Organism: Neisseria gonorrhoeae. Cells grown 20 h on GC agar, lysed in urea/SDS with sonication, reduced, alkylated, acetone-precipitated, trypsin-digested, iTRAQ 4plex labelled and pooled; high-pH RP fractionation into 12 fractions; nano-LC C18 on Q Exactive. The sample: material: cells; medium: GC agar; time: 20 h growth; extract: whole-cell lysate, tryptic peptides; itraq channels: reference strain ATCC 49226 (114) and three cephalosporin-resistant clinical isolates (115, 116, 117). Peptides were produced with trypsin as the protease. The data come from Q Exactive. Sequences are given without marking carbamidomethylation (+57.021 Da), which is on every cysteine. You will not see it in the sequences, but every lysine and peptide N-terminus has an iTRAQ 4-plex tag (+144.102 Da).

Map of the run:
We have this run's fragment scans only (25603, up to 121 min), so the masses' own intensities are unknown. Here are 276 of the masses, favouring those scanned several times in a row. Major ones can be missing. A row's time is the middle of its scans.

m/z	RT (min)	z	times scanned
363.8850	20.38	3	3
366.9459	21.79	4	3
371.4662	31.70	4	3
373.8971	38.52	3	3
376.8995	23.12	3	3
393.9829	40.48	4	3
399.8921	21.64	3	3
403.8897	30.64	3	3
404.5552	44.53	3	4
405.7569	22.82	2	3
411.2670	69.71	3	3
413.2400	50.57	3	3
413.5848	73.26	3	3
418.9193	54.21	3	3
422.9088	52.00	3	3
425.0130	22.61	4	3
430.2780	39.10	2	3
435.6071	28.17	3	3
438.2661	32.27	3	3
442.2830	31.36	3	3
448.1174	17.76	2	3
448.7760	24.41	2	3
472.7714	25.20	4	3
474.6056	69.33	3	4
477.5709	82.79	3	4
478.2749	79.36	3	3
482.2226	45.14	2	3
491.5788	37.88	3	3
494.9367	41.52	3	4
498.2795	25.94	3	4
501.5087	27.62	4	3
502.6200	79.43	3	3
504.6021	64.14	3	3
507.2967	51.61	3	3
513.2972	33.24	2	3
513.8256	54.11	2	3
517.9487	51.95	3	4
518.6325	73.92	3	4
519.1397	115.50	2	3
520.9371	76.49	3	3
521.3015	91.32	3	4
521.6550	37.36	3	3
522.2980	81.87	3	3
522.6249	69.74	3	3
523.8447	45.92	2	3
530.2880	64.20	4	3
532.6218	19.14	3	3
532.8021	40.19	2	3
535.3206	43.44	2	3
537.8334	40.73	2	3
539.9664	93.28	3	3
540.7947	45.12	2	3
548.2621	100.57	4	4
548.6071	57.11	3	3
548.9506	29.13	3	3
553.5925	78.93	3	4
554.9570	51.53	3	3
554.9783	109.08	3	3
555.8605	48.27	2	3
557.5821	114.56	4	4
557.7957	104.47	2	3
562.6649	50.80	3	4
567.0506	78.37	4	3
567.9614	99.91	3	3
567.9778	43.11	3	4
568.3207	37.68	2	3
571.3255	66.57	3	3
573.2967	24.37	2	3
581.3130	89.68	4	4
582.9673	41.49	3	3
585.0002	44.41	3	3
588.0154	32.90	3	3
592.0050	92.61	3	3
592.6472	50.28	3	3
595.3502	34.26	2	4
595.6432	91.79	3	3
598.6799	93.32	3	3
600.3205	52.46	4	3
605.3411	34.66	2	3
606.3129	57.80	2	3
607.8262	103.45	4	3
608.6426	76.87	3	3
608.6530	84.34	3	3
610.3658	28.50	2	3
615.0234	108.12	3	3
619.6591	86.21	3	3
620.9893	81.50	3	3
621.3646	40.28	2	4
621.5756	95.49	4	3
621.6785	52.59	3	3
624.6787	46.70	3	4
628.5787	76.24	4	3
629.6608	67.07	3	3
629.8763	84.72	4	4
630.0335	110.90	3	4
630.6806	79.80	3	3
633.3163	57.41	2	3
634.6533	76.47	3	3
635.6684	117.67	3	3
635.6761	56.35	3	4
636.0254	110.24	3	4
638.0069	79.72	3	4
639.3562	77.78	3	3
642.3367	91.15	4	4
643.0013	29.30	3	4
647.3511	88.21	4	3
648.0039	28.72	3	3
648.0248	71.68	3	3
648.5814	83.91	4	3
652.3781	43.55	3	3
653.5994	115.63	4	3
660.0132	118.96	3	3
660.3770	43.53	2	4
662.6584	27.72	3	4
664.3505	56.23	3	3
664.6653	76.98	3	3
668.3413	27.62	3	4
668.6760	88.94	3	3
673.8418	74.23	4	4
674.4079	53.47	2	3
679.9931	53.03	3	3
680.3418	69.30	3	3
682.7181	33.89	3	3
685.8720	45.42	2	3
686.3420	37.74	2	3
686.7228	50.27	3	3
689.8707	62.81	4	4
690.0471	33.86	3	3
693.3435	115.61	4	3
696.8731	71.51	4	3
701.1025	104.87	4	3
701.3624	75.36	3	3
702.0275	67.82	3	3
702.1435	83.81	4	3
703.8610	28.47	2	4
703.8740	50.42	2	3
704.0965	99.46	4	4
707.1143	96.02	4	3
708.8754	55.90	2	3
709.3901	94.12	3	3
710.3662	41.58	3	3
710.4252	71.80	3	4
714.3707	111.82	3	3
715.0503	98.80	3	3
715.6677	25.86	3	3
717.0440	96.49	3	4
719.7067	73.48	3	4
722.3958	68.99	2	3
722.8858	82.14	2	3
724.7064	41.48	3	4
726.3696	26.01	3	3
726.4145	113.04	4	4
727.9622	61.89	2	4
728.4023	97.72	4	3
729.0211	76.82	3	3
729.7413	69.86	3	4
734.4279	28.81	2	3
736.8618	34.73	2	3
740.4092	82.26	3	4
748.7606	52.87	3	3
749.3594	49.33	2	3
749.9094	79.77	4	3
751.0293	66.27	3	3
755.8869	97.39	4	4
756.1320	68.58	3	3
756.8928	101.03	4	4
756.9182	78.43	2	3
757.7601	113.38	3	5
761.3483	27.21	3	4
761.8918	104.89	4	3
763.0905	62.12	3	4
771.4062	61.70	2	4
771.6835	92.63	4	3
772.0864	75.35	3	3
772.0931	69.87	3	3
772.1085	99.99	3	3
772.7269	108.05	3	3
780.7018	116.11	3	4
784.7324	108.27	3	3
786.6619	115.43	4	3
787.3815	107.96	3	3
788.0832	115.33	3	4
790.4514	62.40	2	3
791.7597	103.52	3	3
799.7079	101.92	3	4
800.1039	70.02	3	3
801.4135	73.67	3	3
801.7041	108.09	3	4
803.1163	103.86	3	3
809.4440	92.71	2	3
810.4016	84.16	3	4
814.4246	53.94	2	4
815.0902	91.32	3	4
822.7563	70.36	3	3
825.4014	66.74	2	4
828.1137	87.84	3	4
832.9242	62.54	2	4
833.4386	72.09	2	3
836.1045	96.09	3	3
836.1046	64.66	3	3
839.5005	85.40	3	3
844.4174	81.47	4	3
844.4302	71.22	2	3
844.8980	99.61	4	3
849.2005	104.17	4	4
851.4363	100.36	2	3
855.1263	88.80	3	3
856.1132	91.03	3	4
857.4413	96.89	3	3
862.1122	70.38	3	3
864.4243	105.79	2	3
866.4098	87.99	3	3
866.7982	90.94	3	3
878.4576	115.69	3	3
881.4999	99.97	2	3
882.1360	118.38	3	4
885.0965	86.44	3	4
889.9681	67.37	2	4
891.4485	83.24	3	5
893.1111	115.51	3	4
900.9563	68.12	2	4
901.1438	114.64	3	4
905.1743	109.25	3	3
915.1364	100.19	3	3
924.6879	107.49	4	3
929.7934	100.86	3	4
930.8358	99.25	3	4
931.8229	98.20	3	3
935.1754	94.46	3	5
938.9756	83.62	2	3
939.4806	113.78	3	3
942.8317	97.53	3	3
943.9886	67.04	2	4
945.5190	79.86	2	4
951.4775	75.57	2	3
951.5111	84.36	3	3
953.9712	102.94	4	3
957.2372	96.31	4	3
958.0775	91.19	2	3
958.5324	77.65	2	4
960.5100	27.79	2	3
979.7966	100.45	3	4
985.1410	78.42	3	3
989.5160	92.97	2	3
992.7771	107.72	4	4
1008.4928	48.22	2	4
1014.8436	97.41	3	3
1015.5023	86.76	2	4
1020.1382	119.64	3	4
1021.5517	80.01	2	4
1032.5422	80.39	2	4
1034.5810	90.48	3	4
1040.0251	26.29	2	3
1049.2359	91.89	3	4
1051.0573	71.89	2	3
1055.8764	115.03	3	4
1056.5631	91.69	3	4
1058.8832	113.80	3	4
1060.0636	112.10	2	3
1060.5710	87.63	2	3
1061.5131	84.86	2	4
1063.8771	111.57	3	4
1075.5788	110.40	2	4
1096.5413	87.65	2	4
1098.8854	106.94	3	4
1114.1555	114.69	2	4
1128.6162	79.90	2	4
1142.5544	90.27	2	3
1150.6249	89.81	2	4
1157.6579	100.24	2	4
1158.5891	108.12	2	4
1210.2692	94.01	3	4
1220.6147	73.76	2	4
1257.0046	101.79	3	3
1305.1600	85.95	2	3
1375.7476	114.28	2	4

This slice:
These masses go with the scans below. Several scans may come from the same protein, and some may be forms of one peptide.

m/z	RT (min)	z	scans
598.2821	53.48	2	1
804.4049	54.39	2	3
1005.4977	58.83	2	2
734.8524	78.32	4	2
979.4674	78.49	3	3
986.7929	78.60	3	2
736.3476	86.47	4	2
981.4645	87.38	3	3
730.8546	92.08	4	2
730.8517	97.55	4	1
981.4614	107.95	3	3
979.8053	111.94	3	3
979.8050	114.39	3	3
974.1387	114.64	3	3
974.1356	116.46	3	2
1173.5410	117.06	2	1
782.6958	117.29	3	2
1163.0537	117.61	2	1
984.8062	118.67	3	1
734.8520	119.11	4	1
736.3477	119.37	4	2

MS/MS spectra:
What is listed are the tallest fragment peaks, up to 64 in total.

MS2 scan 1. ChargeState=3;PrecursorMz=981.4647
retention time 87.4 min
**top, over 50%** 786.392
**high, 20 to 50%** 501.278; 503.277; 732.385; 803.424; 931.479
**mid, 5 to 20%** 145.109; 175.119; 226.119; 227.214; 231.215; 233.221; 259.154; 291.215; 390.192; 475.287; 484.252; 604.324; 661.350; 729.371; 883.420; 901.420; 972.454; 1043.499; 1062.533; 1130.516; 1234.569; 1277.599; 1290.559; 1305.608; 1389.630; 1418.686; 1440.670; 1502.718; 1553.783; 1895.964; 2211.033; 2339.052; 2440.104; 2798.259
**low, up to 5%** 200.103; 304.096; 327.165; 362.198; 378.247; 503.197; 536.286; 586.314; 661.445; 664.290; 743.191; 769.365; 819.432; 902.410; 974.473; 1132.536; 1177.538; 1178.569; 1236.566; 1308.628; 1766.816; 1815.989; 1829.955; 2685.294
Peaks accounted for: none made
Putative peptide: unknown

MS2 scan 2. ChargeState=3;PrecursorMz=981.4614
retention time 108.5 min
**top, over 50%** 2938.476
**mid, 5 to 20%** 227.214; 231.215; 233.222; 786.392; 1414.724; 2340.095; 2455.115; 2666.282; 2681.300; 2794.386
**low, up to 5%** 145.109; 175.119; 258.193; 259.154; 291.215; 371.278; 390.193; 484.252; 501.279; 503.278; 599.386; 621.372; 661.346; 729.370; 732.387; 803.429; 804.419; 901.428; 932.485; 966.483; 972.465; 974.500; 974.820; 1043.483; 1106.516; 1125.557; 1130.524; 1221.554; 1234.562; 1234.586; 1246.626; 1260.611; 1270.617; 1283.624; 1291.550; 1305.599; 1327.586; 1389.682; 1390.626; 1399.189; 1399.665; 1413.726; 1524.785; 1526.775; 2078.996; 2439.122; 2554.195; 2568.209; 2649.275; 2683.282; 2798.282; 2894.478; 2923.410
Peaks accounted for:
y1	175.119
y4	501.279
y6	729.370
y7	786.392
y8	901.428
y9	972.465
y10	1043.483
y11	1130.524
b1	259.154
b2	390.193
b3	503.278
b5	661.346
b6	732.387
b7	803.429
b12	1327.586
y4-NH3	484.252
intact tag	145.109
Putative peptide: NMITGAAQMDGAILVCSAADGPMPQTR and a sodium ion in place of a proton (+21.982 Da), position not fixed by the fragments
Confidence in the match: 90%

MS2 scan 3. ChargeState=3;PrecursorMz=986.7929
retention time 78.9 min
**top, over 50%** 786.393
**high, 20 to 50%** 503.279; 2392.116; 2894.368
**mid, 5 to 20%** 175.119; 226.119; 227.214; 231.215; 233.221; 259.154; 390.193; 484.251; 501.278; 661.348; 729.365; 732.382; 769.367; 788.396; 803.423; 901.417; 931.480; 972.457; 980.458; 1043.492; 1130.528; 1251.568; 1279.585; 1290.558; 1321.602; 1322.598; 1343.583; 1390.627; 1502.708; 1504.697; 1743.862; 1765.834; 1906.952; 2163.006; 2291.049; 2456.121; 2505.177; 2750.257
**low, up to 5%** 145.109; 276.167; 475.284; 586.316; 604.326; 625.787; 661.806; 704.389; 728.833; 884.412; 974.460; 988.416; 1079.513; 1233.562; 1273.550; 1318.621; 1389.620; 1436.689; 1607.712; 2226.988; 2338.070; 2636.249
Against scan 2, this peptide measures about 15.99 Da heavier. The peaks in common include that scan's y1, y4, y6, y7, y8, y9, y10 and y11. Shifted by that mass: scan 2's b12 to 1343.583.
Peaks accounted for:
y1	175.119
y2	276.167
y4	501.278
y6	729.365
y7	786.393
y8	901.417
y9	972.457
y10	1043.492
y11	1130.528
y12	1290.558
y13	1389.620
y14	1502.708
y17	1743.862
y21	2226.988
y24	2456.121
b1	259.154
b2	390.193
b3	503.279
b4	604.326
b5	661.348
b6	732.382
b7	803.423
b8	931.480
b12	1343.583
y4-NH3	484.251
y7-NH3	769.367
y21-CH4SO	2163.006
y23-CH4SO	2291.049
y24-CH4SO	2392.116
y25-CH4SO	2505.177
b4-H2O	586.316
b12-CH4SO	1279.585
a3	475.284
a6	704.389
internal-PQ	226.119
intact tag	145.109
Putative peptide: NMITGAAQM(ox)DGAILVCSAADGPMPQTR with a sodium ion in place of a proton (+21.982 Da); the site is not settled
Confidence in the match: 90%

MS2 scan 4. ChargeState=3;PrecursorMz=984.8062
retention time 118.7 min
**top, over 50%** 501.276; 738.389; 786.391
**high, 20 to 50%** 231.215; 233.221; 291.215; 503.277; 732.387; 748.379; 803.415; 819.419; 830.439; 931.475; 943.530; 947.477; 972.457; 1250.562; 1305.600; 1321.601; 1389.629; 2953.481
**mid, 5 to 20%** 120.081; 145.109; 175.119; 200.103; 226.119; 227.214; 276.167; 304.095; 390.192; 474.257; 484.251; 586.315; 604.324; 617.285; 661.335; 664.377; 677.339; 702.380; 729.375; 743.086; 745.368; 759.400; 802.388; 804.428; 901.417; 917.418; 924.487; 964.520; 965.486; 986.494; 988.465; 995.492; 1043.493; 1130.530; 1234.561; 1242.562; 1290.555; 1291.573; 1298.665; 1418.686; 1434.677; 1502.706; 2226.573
Compared with scan 3, this peptide measures about 5.96 Da lighter. Recurring here: that scan's b4, b5, b6, b7, b8, y1, y2 and y4.
Peaks accounted for:
y1	175.119
y2	276.167
y4	501.276
y6	745.368
y7	802.388
y8	917.418
y9	988.465
b2	390.192
b3	503.277
b4	604.324
b5	661.335
b6	732.387
b7	803.415
b8	931.475
b11	1250.562
b12	1321.601
b13	1434.677
y4-NH3	484.251
y7-CH4SO	738.389
y10-CH4SO	995.492
b4-H2O	586.315
b7-NH3	786.391
internal-GAA	200.103
intact tag	145.109
Putative peptide: NMITGAAQM(ox)DGAILVCSAADGPM(ox)PQTR
Confidence in the match: 55%
Alternative assignments: NM(ox)ITGAAQM(ox)DGAILVCSAADGPMPQTR (30%)
The site of the modification is ambiguous.

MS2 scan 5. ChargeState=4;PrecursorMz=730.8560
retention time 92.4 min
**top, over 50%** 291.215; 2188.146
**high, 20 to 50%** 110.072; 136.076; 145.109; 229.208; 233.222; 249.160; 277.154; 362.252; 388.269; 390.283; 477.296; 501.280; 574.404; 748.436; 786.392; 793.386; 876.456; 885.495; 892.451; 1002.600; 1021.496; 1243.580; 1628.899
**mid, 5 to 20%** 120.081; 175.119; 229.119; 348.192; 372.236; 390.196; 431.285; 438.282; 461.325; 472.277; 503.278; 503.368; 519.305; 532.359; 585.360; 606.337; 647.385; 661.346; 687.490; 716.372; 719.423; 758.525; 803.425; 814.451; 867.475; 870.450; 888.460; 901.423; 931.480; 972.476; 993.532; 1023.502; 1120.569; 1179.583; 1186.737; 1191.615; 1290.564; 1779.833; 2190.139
Against scan 2, this peptide measures about 21.97 Da lighter. Recurring here: that scan's b2, b3, b5, b7, y1, y4, y7 and y8.
Peaks accounted for:
y1	175.119
y4	501.280
y7	786.392
y8	901.423
y12	1290.564
b2	390.196
b3	503.278
b5	661.346
b7	803.425
b8	931.480
intact tag	145.109
Putative peptide: NMITGAAQMDGAILVCSAADGPMPQTR
Confidence in the match: 90%
Another precursor seems to contribute: AVGEYEVEVALHTDAVAK [z=3] - y1 291.215, y2 362.252, b3 372.236, y3 461.325, y4 532.359, y5 647.385, y6 748.436, b6 793.386, y7 885.495, b7 892.451, b8 1021.496, b9 1120.569

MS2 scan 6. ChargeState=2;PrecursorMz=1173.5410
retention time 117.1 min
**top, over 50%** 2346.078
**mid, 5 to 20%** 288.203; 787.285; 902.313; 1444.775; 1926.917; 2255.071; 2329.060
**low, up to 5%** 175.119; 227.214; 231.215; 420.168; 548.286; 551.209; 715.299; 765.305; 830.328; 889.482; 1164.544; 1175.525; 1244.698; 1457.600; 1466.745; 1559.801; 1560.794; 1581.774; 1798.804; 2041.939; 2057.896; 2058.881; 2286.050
Peaks accounted for:
y1	175.119
y2	288.203
y4	548.286
y7	889.482
y10	1244.698
y12	1444.775
y13	1559.801
y16	1926.917
y17	2041.939
b2	420.168
b3	551.209
b5	787.285
b6	902.313
b11	1457.600
b14	1798.804
b16	2058.881
p-H2O(2+)	1164.544
p	2346.078
y13+i	1560.794
Putative peptide: CDMVDDAELLELVEMEIR, carrying a sodium ion in place of a proton (+21.982 Da) at an undetermined site
Confidence in the match: 90%

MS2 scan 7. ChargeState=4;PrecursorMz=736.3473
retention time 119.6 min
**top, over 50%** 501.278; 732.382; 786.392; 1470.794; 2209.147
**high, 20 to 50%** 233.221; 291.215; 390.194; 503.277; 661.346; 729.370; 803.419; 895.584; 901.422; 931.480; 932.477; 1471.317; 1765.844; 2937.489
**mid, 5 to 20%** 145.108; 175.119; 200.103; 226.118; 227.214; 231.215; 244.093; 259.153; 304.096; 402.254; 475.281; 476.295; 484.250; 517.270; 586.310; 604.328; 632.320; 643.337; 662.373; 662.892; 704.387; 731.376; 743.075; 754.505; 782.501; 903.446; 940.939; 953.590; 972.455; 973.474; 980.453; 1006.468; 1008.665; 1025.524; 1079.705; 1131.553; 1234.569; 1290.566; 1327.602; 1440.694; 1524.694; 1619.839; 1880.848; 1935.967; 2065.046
Peaks accounted for: none made
Putative peptide: unassigned

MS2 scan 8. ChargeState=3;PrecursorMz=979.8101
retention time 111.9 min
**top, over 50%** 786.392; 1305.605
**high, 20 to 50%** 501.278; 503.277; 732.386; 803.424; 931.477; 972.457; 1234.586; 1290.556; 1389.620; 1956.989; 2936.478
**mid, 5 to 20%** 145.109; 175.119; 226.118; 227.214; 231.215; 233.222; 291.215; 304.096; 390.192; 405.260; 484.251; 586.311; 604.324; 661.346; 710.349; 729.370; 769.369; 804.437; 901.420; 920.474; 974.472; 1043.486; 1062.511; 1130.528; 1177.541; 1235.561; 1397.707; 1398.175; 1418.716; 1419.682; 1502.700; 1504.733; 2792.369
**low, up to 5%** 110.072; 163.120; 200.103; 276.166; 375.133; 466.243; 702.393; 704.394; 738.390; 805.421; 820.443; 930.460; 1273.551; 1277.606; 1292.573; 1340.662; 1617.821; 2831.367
Peaks accounted for:
y1	175.119
y2	276.166
y4	501.278
y6	729.370
y7	786.392
y8	901.420
y9	972.457
y10	1043.486
y11	1130.528
y12	1290.556
y13	1389.620
y14	1502.700
b2	390.192
b3	503.277
b4	604.324
b5	661.346
b6	732.386
b7	803.424
b8	931.477
y4-NH3	484.251
y7-NH3	769.369
b4-H2O	586.311
internal-AQ	200.103
internal-PQ	226.118
intact tag	145.109
Putative peptide: NMITGAAQM(ox)DGAILVCSAADGPMPQTR selected as M+1
Confidence in the match: 90%

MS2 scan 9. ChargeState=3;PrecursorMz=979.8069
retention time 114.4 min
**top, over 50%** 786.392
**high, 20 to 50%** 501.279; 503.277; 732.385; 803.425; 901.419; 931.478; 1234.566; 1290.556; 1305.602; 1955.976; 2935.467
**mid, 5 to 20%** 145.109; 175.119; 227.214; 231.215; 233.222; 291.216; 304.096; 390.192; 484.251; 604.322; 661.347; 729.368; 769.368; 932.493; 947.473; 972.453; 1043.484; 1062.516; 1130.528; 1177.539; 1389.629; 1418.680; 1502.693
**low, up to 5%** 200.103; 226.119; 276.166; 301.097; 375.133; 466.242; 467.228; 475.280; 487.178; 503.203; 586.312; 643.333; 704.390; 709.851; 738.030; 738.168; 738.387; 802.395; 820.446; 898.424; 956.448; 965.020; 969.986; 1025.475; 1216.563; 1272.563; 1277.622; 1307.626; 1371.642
Peaks accounted for:
y1	175.119
y2	276.166
y4	501.279
y6	729.368
y7	786.392
y8	901.419
y9	972.453
y10	1043.484
y11	1130.528
y12	1290.556
y13	1389.629
y14	1502.693
b2	390.192
b3	503.277
b4	604.322
b5	661.347
b6	732.385
b7	803.425
b8	931.478
y4-NH3	484.251
y7-NH3	769.368
y10-H2O	1025.475
b4-H2O	586.312
b5-H2O	643.333
a3	475.280
a6	704.390
internal-AQ	200.103
internal-PQ	226.119
intact tag	145.109
Putative peptide: NMITGAAQM(ox)DGAILVCSAADGPMPQTR selected as M+1
Confidence in the match: 90%

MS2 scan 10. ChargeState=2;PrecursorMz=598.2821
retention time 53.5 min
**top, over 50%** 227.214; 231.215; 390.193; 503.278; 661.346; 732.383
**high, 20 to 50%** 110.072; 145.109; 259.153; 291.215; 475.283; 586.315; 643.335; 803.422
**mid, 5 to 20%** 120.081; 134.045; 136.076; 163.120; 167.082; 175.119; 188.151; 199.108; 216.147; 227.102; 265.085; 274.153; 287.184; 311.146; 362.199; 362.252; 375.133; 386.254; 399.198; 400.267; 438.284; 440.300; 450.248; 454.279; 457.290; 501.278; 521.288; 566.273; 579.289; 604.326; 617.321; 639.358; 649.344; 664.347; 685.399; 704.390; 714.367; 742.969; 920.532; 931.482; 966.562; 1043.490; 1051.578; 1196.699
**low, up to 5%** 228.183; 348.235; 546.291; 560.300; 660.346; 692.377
Compared with scan 5, the neutral mass is about 1724.85 Da lighter. The peaks in common include that scan's b2, b3, b5, b7 and b8.
Peaks accounted for:
y1	134.045
y2	265.085
b1	259.153
b2	390.193
b3	503.278
b4	604.326
b5	661.346
b6	732.383
b7	803.422
b8	931.482
y3-H2O	375.133
b4-H2O	586.315
b5-H2O	643.335
b6-H2O	714.367
a2	362.199
a3	475.283
a6	704.390
intact tag	145.109
Putative peptide: NMITGAAQMD
Confidence in the match: 99%

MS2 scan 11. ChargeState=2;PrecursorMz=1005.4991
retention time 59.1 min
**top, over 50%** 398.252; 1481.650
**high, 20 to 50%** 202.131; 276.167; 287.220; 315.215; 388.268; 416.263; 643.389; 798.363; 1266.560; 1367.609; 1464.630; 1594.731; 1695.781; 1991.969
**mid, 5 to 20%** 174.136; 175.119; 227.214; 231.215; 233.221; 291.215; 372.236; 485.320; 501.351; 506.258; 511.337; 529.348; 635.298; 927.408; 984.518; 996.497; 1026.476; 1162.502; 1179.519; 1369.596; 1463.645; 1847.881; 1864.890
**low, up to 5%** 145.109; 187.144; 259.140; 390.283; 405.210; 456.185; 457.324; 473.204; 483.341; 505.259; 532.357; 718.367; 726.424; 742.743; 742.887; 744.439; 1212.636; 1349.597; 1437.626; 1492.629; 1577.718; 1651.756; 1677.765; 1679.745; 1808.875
Peaks accounted for:
y1	175.119
y2	276.167
y3	405.210
y4	506.258
y5	635.298
y6	798.363
y7	927.408
y8	1026.476
y9	1179.519
y10	1266.560
y11	1367.609
y12	1481.650
y13	1594.731
y14	1695.781
y15	1808.875
b1	202.131
b2	315.215
b3	416.263
b4	529.348
b5	643.389
b6	744.439
b8	984.518
b10	1212.636
y2-NH3	259.140
y9-NH3	1162.502
y11-H2O	1349.597
y12-H2O	1463.645
y12-NH3	1464.630
y13-NH3	1577.718
y14-H2O	1677.765
b3-H2O	398.252
b4-H2O	511.337
b6-H2O	726.424
a1	174.136
a2	287.220
a3	388.268
a4	501.351
p-H2O(2+)	996.497
internal-NTSH(ox)	456.185
intact tag	145.109
Putative peptide: GITINTSH(ox)VEYETETR
Confidence in the match: 90%

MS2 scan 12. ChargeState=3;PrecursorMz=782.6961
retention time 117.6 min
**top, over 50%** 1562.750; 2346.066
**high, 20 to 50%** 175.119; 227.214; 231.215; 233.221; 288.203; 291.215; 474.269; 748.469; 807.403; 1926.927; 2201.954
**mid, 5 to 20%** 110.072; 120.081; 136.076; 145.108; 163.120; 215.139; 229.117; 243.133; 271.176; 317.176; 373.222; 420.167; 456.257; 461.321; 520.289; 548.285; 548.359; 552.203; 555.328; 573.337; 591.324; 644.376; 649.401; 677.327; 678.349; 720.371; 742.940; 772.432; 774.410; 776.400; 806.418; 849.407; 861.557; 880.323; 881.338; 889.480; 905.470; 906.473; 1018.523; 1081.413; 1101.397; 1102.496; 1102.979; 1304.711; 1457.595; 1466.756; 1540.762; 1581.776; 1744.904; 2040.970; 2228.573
Same neutral mass as scan 6, at another charge and at about the same time. A modification may sit on another residue here, which would move the fragments between the two sites. The peaks in common include that scan's b2, b11, y1, y2, y4, y7 and y16.
Peaks accounted for:
y1	175.119
y2	288.203
y4	548.285
y5	677.327
y6	776.400
y7	889.480
y12	1466.756
y13	1581.776
y16	1926.927
b2	420.167
b6	880.323
b11	1457.595
y2-NH3	271.176
p	2346.066
intact tag	145.108
Putative peptide: CDMVDDAELLELVEMEIR with a sodium ion in place of a proton (+21.982 Da) (unlocalised)
Confidence in the match: 90%

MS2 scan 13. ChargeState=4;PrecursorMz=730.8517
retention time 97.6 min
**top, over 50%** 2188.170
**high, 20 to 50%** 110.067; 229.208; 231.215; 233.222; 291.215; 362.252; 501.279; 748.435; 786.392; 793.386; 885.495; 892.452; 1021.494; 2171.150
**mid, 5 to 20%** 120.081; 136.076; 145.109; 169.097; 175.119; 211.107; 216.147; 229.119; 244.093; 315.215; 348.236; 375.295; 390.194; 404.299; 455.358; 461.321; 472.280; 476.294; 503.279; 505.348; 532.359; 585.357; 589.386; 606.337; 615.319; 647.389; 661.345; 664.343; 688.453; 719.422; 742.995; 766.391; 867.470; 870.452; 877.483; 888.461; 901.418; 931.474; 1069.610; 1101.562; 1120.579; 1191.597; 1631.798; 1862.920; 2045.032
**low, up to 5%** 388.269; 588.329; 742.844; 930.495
Same precursor as scan 5, but 5 min later. Shared peaks include that scan's b2, b3, b5, b8, y1, y4, y7 and y8.
Peaks accounted for:
y1	175.119
y4	501.279
y7	786.392
y8	901.418
b2	390.194
b3	503.279
b5	661.345
b8	931.474
y14-H2O(2+)	742.844
intact tag	145.109
Putative peptide: NMITGAAQMDGAILVCSAADGPMPQTR
Confidence in the match: 90%
Another precursor seems to contribute: AVGEYEVEVALHTDAVAK [z=3] - y1 291.215, b2 315.215, y2 362.252, y3 461.321, y4 532.359, y5 647.389, b5 664.343, y6 748.435, b6 793.386, y7 885.495, b7 892.452, b8 1021.494, y9 1069.610, b10 1191.597

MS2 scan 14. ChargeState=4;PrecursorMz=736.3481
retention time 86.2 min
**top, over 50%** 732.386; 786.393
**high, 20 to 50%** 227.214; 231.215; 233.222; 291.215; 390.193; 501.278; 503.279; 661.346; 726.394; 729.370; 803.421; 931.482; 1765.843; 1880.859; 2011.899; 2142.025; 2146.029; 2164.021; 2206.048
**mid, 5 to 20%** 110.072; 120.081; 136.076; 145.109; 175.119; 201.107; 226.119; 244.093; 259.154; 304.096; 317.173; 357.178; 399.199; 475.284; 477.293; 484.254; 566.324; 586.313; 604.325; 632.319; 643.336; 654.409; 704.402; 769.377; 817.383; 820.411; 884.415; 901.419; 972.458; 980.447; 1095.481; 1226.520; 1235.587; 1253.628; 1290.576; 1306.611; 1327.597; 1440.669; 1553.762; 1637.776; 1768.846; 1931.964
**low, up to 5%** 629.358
The same neutral mass as scan 2, in a different charge state, but 22 min earlier. Shared peaks include scan 2's b7, b12, y1, y4, y6, y7, y8 and y9.
Peaks accounted for:
y1	175.119
y4	501.278
y5	632.319
y6	729.370
y7	786.393
y8	901.419
y9	972.458
y12	1290.576
y18	1880.859
y19	2011.899
b1	259.154
b2	390.193
b3	503.279
b4	604.325
b5	661.346
b6	732.386
b7	803.421
b8	931.482
b12	1327.597
b13	1440.669
b14	1553.762
y4-NH3	484.254
y7-NH3	769.377
b4-H2O	586.313
b5-H2O	643.336
a3	475.284
internal-PQ	226.119
internal-ADG	244.093
intact tag	145.109
Putative peptide: NMITGAAQMDGAILVCSAADGPMPQTR + a sodium ion in place of a proton (+21.982 Da) (site open)
Confidence in the match: 90%

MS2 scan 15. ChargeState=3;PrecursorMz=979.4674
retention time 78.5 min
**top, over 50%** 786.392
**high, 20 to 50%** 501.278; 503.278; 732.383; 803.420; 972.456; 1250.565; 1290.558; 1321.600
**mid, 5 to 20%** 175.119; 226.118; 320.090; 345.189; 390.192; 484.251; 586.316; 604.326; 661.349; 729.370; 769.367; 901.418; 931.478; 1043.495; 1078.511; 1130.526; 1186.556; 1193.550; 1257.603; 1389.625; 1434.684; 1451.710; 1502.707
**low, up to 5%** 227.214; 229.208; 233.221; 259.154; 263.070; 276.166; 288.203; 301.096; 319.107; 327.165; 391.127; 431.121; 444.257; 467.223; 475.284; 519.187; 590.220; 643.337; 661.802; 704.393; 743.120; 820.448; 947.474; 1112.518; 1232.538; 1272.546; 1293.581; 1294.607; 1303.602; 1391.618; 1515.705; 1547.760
Relative to scan 5, this peptide measures about 15.99 Da heavier. Shared peaks include that scan's b5, b7, b8, y1, y4, y7, y8 and y12.
Peaks accounted for:
y1	175.119
y2	276.166
y4	501.278
y6	729.370
y7	786.392
y8	901.418
y9	972.456
y10	1043.495
y11	1130.526
y12	1290.558
y13	1389.625
y14	1502.707
b1	259.154
b2	390.192
b3	503.278
b4	604.326
b5	661.349
b6	732.383
b7	803.420
b8	931.478
b9	1078.511
b10	1193.550
b11	1250.565
b12	1321.600
b13	1434.684
b14	1547.760
y4-NH3	484.251
y7-NH3	769.367
y11-H2O	1112.518
y12-H2O	1272.546
b4-H2O	586.316
b5-H2O	643.337
b11-CH4SO	1186.556
b12-CH4SO	1257.603
a3	475.284
a6	704.393
internal-PQ	226.118
internal-M(ox)D	263.070
internal-CSA-H2O	301.096
internal-CSA	319.107
internal-M(ox)DG	320.090
internal-PQT	327.165
internal-QM(ox)D	391.127
Putative peptide: NMITGAAQM(ox)DGAILVCSAADGPMPQTR
Confidence in the match: 99%

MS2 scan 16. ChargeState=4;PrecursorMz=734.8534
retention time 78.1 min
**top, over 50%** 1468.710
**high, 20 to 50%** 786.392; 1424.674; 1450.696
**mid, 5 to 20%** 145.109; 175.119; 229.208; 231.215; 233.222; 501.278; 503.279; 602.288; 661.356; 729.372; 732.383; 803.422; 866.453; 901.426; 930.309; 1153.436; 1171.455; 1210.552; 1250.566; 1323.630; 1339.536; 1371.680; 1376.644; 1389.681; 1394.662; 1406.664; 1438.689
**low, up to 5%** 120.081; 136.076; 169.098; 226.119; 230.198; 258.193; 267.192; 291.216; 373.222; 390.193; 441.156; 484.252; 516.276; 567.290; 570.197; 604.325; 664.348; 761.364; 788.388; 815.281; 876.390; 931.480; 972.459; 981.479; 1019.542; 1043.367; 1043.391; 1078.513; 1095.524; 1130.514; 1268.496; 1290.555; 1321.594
The same neutral mass as scan 15, at another charge and at about the same time. Recurring here: that scan's b12, y1, y4, y6, y7, y8, y9 and y12.
Peaks accounted for:
y1	175.119
y4	501.278
y6	729.372
y7	786.392
y8	901.426
y9	972.459
y12	1290.555
b2	390.193
b3	503.279
b4	604.325
b6	732.383
b7	803.422
b8	931.480
b9	1078.513
b11	1250.566
b12	1321.594
y4-NH3	484.252
intact tag	145.109
Putative peptide: NMITGAAQM(ox)DGAILVCSAADGPMPQTR
Confidence in the match: 99%

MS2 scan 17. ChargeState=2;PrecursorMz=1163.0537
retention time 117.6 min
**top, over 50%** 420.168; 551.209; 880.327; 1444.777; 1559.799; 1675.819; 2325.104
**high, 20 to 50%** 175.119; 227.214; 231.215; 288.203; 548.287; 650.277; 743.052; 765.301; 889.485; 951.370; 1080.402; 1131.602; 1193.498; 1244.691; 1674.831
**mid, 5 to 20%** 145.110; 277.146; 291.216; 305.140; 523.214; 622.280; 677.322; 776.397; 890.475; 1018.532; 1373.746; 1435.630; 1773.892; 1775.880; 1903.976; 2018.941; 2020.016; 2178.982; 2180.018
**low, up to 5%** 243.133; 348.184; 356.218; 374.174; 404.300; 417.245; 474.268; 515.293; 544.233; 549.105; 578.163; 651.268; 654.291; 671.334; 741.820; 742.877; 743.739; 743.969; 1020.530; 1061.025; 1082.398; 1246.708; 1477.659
Peaks accounted for:
y1	175.119
y2	288.203
y3	417.245
y4	548.287
y5	677.322
y6	776.397
y7	889.485
y8	1018.532
y9	1131.602
y10	1244.691
y11	1373.746
y12	1444.777
y13	1559.799
y14	1674.831
y15	1773.892
b1	305.140
b2	420.168
b3	551.209
b4	650.277
b5	765.301
b6	880.327
b7	951.370
b8	1080.402
b9	1193.498
b11	1435.630
a1	277.146
a3	523.214
a4	622.280
internal-EL	243.133
internal-ELL	356.218
internal-MEI	374.174
intact tag	145.110
Putative peptide: CDMVDDAELLELVEMEIR selected as M+1
Confidence in the match: 99%

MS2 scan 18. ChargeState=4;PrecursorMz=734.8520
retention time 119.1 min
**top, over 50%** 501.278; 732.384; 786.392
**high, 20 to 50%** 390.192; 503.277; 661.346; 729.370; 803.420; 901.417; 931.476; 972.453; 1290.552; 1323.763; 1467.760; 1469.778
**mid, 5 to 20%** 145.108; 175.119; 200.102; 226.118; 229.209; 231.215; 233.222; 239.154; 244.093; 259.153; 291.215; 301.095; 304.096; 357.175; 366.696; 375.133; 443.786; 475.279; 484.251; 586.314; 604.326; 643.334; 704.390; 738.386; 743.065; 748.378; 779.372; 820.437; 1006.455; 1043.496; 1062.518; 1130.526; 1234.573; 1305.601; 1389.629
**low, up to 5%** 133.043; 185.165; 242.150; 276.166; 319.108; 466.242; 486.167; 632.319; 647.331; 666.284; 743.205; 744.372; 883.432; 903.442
Same neutral mass as scan 15, at another charge, but 41 min later. Recurring here: that scan's y6, y7, y8, y9, y10, y11, y12 and y13.
Peaks accounted for:
y1	175.119
y2	276.166
y4	501.278
y5	632.319
y6	729.370
y7	786.392
y8	901.417
y9	972.453
y10	1043.496
y11	1130.526
y12	1290.552
y13	1389.629
b1	259.153
b2	390.192
b3	503.277
b4	604.326
b5	661.346
b6	732.384
b7	803.420
b8	931.476
y4-NH3	484.251
b4-H2O	586.314
b5-H2O	643.334
a3	475.279
a6	704.390
internal-AQ	200.102
internal-PQ	226.118
internal-GAI	242.150
internal-DGA	244.093
internal-CSA-H2O	301.095
internal-CSA	319.108
internal-DGAI	357.175
imm C(cam)	133.043
intact tag	145.108
Putative peptide: NMITGAAQM(ox)DGAILVCSAADGPMPQTR
Confidence in the match: 99%

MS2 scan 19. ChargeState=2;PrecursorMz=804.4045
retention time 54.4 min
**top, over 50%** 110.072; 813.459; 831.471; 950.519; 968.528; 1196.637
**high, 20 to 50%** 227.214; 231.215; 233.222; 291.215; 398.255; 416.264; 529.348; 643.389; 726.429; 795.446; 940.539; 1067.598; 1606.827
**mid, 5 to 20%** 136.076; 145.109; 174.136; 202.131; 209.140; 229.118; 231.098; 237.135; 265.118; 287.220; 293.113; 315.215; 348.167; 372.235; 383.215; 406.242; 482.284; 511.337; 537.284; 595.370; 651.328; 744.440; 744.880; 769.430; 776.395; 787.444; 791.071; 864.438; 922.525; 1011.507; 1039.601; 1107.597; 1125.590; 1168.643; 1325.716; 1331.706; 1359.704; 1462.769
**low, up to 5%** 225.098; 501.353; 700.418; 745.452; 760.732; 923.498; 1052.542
Relative to scan 11, the neutral mass is about 402.19 Da lighter. Recurring here: scan 11's b1, b2, b3, b4, b5 and b6.
Peaks accounted for:
b1	202.131
b2	315.215
b3	416.264
b4	529.348
b5	643.389
b6	744.440
b7	831.471
b8	968.528
b9	1067.598
b10	1196.637
b11	1359.704
b12(2+)	744.880
y2-H2O	231.098
b3-H2O	398.255
b4-H2O	511.337
b6-H2O	726.429
b7-H2O	813.459
b8-H2O	950.519
a1	174.136
a2	287.220
a4	501.353
a8	940.539
a9	1039.601
a10	1168.643
a11	1331.706
internal-HV-CO	209.140
internal-SH	225.098
internal-VE	229.118
internal-HV	237.135
internal-EY-CO	265.118
internal-EY	293.113
imm H	110.072
imm Y	136.076
intact tag	145.109
Putative peptide: GITINTSHVEYET
Confidence in the match: 99%

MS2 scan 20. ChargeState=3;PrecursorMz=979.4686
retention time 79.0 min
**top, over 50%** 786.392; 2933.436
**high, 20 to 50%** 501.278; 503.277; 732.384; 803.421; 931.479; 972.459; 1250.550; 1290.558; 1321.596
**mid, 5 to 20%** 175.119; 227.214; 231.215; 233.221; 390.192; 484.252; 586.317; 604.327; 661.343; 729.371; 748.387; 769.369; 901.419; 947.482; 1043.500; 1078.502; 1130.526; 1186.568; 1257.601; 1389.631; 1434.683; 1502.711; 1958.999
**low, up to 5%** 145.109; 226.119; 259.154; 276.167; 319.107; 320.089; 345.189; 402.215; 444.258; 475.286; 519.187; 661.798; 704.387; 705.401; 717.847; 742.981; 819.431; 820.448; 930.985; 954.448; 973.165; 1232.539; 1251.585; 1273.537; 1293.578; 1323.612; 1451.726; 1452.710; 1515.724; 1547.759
The same neutral mass as scan 16, at another charge. Recurring here: scan 16's b12, y1, y4, y6, y7, y8, y9 and y12.
Peaks accounted for:
y1	175.119
y2	276.167
y4	501.278
y6	729.371
y7	786.392
y8	901.419
y9	972.459
y10	1043.500
y11	1130.526
y12	1290.558
y13	1389.631
y14	1502.711
b1	259.154
b2	390.192
b3	503.277
b4	604.327
b5	661.343
b6	732.384
b7	803.421
b8	931.479
b12	1321.596
b13	1434.683
b14	1547.759
y4-NH3	484.252
y7-NH3	769.369
y9-H2O	954.448
y12-NH3	1273.537
b4-H2O	586.317
b11-CH4SO	1186.568
b12-CH4SO	1257.601
a3	475.286
a6	704.387
internal-PQ	226.119
internal-CSA	319.107
internal-M(ox)DG	320.089
intact tag	145.109
Putative peptide: NMITGAAQM(ox)DGAILVCSAADGPMPQTR
Confidence in the match: 99%

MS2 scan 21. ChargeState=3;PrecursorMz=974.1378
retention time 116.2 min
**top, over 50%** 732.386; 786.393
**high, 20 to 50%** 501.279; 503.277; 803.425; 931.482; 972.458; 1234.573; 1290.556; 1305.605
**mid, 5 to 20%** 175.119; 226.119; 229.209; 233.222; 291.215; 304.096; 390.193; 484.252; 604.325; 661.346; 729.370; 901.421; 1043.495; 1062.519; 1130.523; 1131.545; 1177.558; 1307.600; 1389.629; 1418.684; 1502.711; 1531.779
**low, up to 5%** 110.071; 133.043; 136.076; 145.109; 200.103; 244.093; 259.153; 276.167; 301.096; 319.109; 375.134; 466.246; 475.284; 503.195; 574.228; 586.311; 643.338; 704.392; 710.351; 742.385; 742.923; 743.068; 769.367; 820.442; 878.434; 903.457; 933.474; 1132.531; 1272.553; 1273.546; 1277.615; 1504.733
The same neutral mass as scan 5, at another charge, but 24 min later. Recurring here: scan 5's b5, b7, b8, y1, y4, y7, y8 and y12.
Peaks accounted for:
y1	175.119
y2	276.167
y4	501.279
y6	729.370
y7	786.393
y8	901.421
y9	972.458
y10	1043.495
y11	1130.523
y12	1290.556
y13	1389.629
y14	1502.711
b1	259.153
b2	390.193
b3	503.277
b4	604.325
b5	661.346
b6	732.386
b7	803.425
b8	931.482
b9	1062.519
b10	1177.558
b11	1234.573
b12	1305.605
b13	1418.684
b14	1531.779
y4-NH3	484.252
y7-NH3	769.367
y12-H2O	1272.553
b4-H2O	586.311
b5-H2O	643.338
a3	475.284
a6	704.392
a12	1277.615
internal-AQ	200.103
internal-PQ	226.119
internal-DGA	244.093
internal-CSA-H2O	301.096
internal-MDG	304.096
internal-CSA	319.109
internal-QMD	375.134
imm C(cam)	133.043
intact tag	145.109
y12-H2O+i	1273.546
Putative peptide: NMITGAAQMDGAILVCSAADGPMPQTR
Confidence in the match: 99%

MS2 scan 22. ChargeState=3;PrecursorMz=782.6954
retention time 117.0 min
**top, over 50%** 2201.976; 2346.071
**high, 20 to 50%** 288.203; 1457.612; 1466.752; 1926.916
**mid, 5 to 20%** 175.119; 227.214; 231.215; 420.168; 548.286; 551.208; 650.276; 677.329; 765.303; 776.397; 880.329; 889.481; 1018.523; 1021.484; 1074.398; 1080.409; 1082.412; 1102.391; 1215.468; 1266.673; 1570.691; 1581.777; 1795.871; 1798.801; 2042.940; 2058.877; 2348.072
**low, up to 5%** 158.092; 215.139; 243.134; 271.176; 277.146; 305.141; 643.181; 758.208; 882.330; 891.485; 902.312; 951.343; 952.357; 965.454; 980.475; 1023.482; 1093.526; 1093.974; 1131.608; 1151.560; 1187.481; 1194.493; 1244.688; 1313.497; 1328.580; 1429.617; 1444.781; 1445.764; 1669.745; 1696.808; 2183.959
The same precursor as scan 12. A modification may sit on another residue here, which would move the fragments between the two sites. Recurring here: that scan's y2, y4, y5, y6, y7, y12, y13 and y16.
Peaks accounted for:
y1	175.119
y2	288.203
y4	548.286
y5	677.329
y6	776.397
y7	889.481
y8	1018.523
y9	1131.608
y10	1244.688
y12	1466.752
y13	1581.777
y14	1696.808
y15	1795.871
y16	1926.916
y17(2+)	1021.484
b1	305.141
b2	420.168
b3	551.208
b4	650.276
b5	765.303
b6	880.329
b8	1102.391
b9	1215.468
b11	1457.612
b12	1570.691
b13	1669.745
b14	1798.801
b16	2058.877
y1-NH3	158.092
y2-NH3	271.176
a1	277.146
a8	1074.398
a9	1187.481
a11	1429.617
p	2346.071
internal-LE-CO	215.139
internal-LE	243.134
Putative peptide: CDMVDDAELLELVEMEIR with a sodium ion in place of a proton (+21.982 Da) (unlocalised)
Confidence in the match: 90%

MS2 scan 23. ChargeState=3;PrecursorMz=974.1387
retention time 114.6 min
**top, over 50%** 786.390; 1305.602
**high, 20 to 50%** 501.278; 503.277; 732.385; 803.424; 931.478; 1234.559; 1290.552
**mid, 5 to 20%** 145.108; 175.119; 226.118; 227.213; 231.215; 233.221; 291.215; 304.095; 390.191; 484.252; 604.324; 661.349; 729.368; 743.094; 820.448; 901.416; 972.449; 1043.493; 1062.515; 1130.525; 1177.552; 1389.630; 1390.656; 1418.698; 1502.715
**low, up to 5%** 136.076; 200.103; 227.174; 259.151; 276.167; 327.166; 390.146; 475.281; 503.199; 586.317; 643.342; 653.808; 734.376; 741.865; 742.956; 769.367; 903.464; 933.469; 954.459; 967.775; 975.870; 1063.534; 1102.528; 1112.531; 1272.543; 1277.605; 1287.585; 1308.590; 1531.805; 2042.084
Same neutral mass as scan 5, at another charge, but 22 min later. The peaks in common include that scan's b5, b7, b8, y1, y4, y7, y8 and y12.
Peaks accounted for:
y1	175.119
y2	276.167
y4	501.278
y6	729.368
y7	786.390
y8	901.416
y9	972.449
y10	1043.493
y11	1130.525
y12	1290.552
y13	1389.630
y14	1502.715
b1	259.151
b2	390.191
b3	503.277
b4	604.324
b5	661.349
b6	732.385
b7	803.424
b8	931.478
b9	1062.515
b10	1177.552
b11	1234.559
b12	1305.602
b13	1418.698
y4-NH3	484.252
y7-NH3	769.367
y9-H2O	954.459
y11-H2O	1112.531
y12-H2O	1272.543
b4-H2O	586.317
b5-H2O	643.342
b12-H2O	1287.585
a3	475.281
a12	1277.605
internal-AQ	200.103
internal-PQ	226.118
internal-IL	227.174
internal-MDG	304.095
internal-PQT	327.166
internal-CSAA	390.146
intact tag	145.108
Putative peptide: NMITGAAQMDGAILVCSAADGPMPQTR
Confidence in the match: 99%

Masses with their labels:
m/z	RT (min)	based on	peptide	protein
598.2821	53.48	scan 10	NMITGAAQMD	tuf1 (or a close relative)
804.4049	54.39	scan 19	GITINTSHVEYET	tuf1 (or a close relative)
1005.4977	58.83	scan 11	GITINTSH(ox)VEYETETR	tuf1 (or a close relative)
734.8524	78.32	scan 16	NMITGAAQM(ox)DGAILVCSAADGPMPQTR	tuf1 (or a close relative)
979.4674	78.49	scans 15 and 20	NMITGAAQM(ox)DGAILVCSAADGPMPQTR	tuf1 (or a close relative)
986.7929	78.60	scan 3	NMITGAAQM(ox)DGAILVCSAADGPMPQTR with a sodium ion in place of a proton (+21.982 Da) (unlocalised)	tuf1 (or a close relative)
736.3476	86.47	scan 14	NMITGAAQMDGAILVCSAADGPMPQTR plus a sodium ion in place of a proton (+21.982 Da), site not determined	tuf1 (or a close relative)
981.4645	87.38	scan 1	unassigned	-
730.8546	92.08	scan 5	NMITGAAQMDGAILVCSAADGPMPQTR	tuf1 (or a close relative)
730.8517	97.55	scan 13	NMITGAAQMDGAILVCSAADGPMPQTR	tuf1 (or a close relative)
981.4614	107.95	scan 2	NMITGAAQMDGAILVCSAADGPMPQTR with a sodium ion in place of a proton (+21.982 Da); the site is not settled	tuf1 (or a close relative)
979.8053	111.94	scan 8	NMITGAAQM(ox)DGAILVCSAADGPMPQTR selected as M+1	tuf1 (or a close relative)
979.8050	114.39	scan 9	NMITGAAQM(ox)DGAILVCSAADGPMPQTR selected as M+1	tuf1 (or a close relative)
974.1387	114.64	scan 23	NMITGAAQMDGAILVCSAADGPMPQTR	tuf1 (or a close relative)
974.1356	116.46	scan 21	NMITGAAQMDGAILVCSAADGPMPQTR	tuf1 (or a close relative)
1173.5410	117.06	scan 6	CDMVDDAELLELVEMEIR with a sodium ion in place of a proton (+21.982 Da); the site is not settled	tuf1
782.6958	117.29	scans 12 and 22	CDMVDDAELLELVEMEIR, carrying a sodium ion in place of a proton (+21.982 Da) at an undetermined site	tuf1
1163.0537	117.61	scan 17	CDMVDDAELLELVEMEIR selected as M+1	tuf1
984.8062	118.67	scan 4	NMITGAAQM(ox)DGAILVCSAADGPM(ox)PQTR (site uncertain)	tuf1 (or a close relative)
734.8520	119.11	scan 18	NMITGAAQM(ox)DGAILVCSAADGPMPQTR	tuf1 (or a close relative)
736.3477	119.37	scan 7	unassigned	-

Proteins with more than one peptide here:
- Scans 2, 3, 4, 5, 6, 8, 9, 10, 11, 12, 13, 14, 15, 16, 17, 18, 19, 20, 21, 22 and 23: 5 peptides of Elongation factor Tu (tuf1, Q5F5Q8). These scans cover residues 60-75, 91-117 and 138-155 of its 394 residues. 4 of the peptides could also come from a close relative.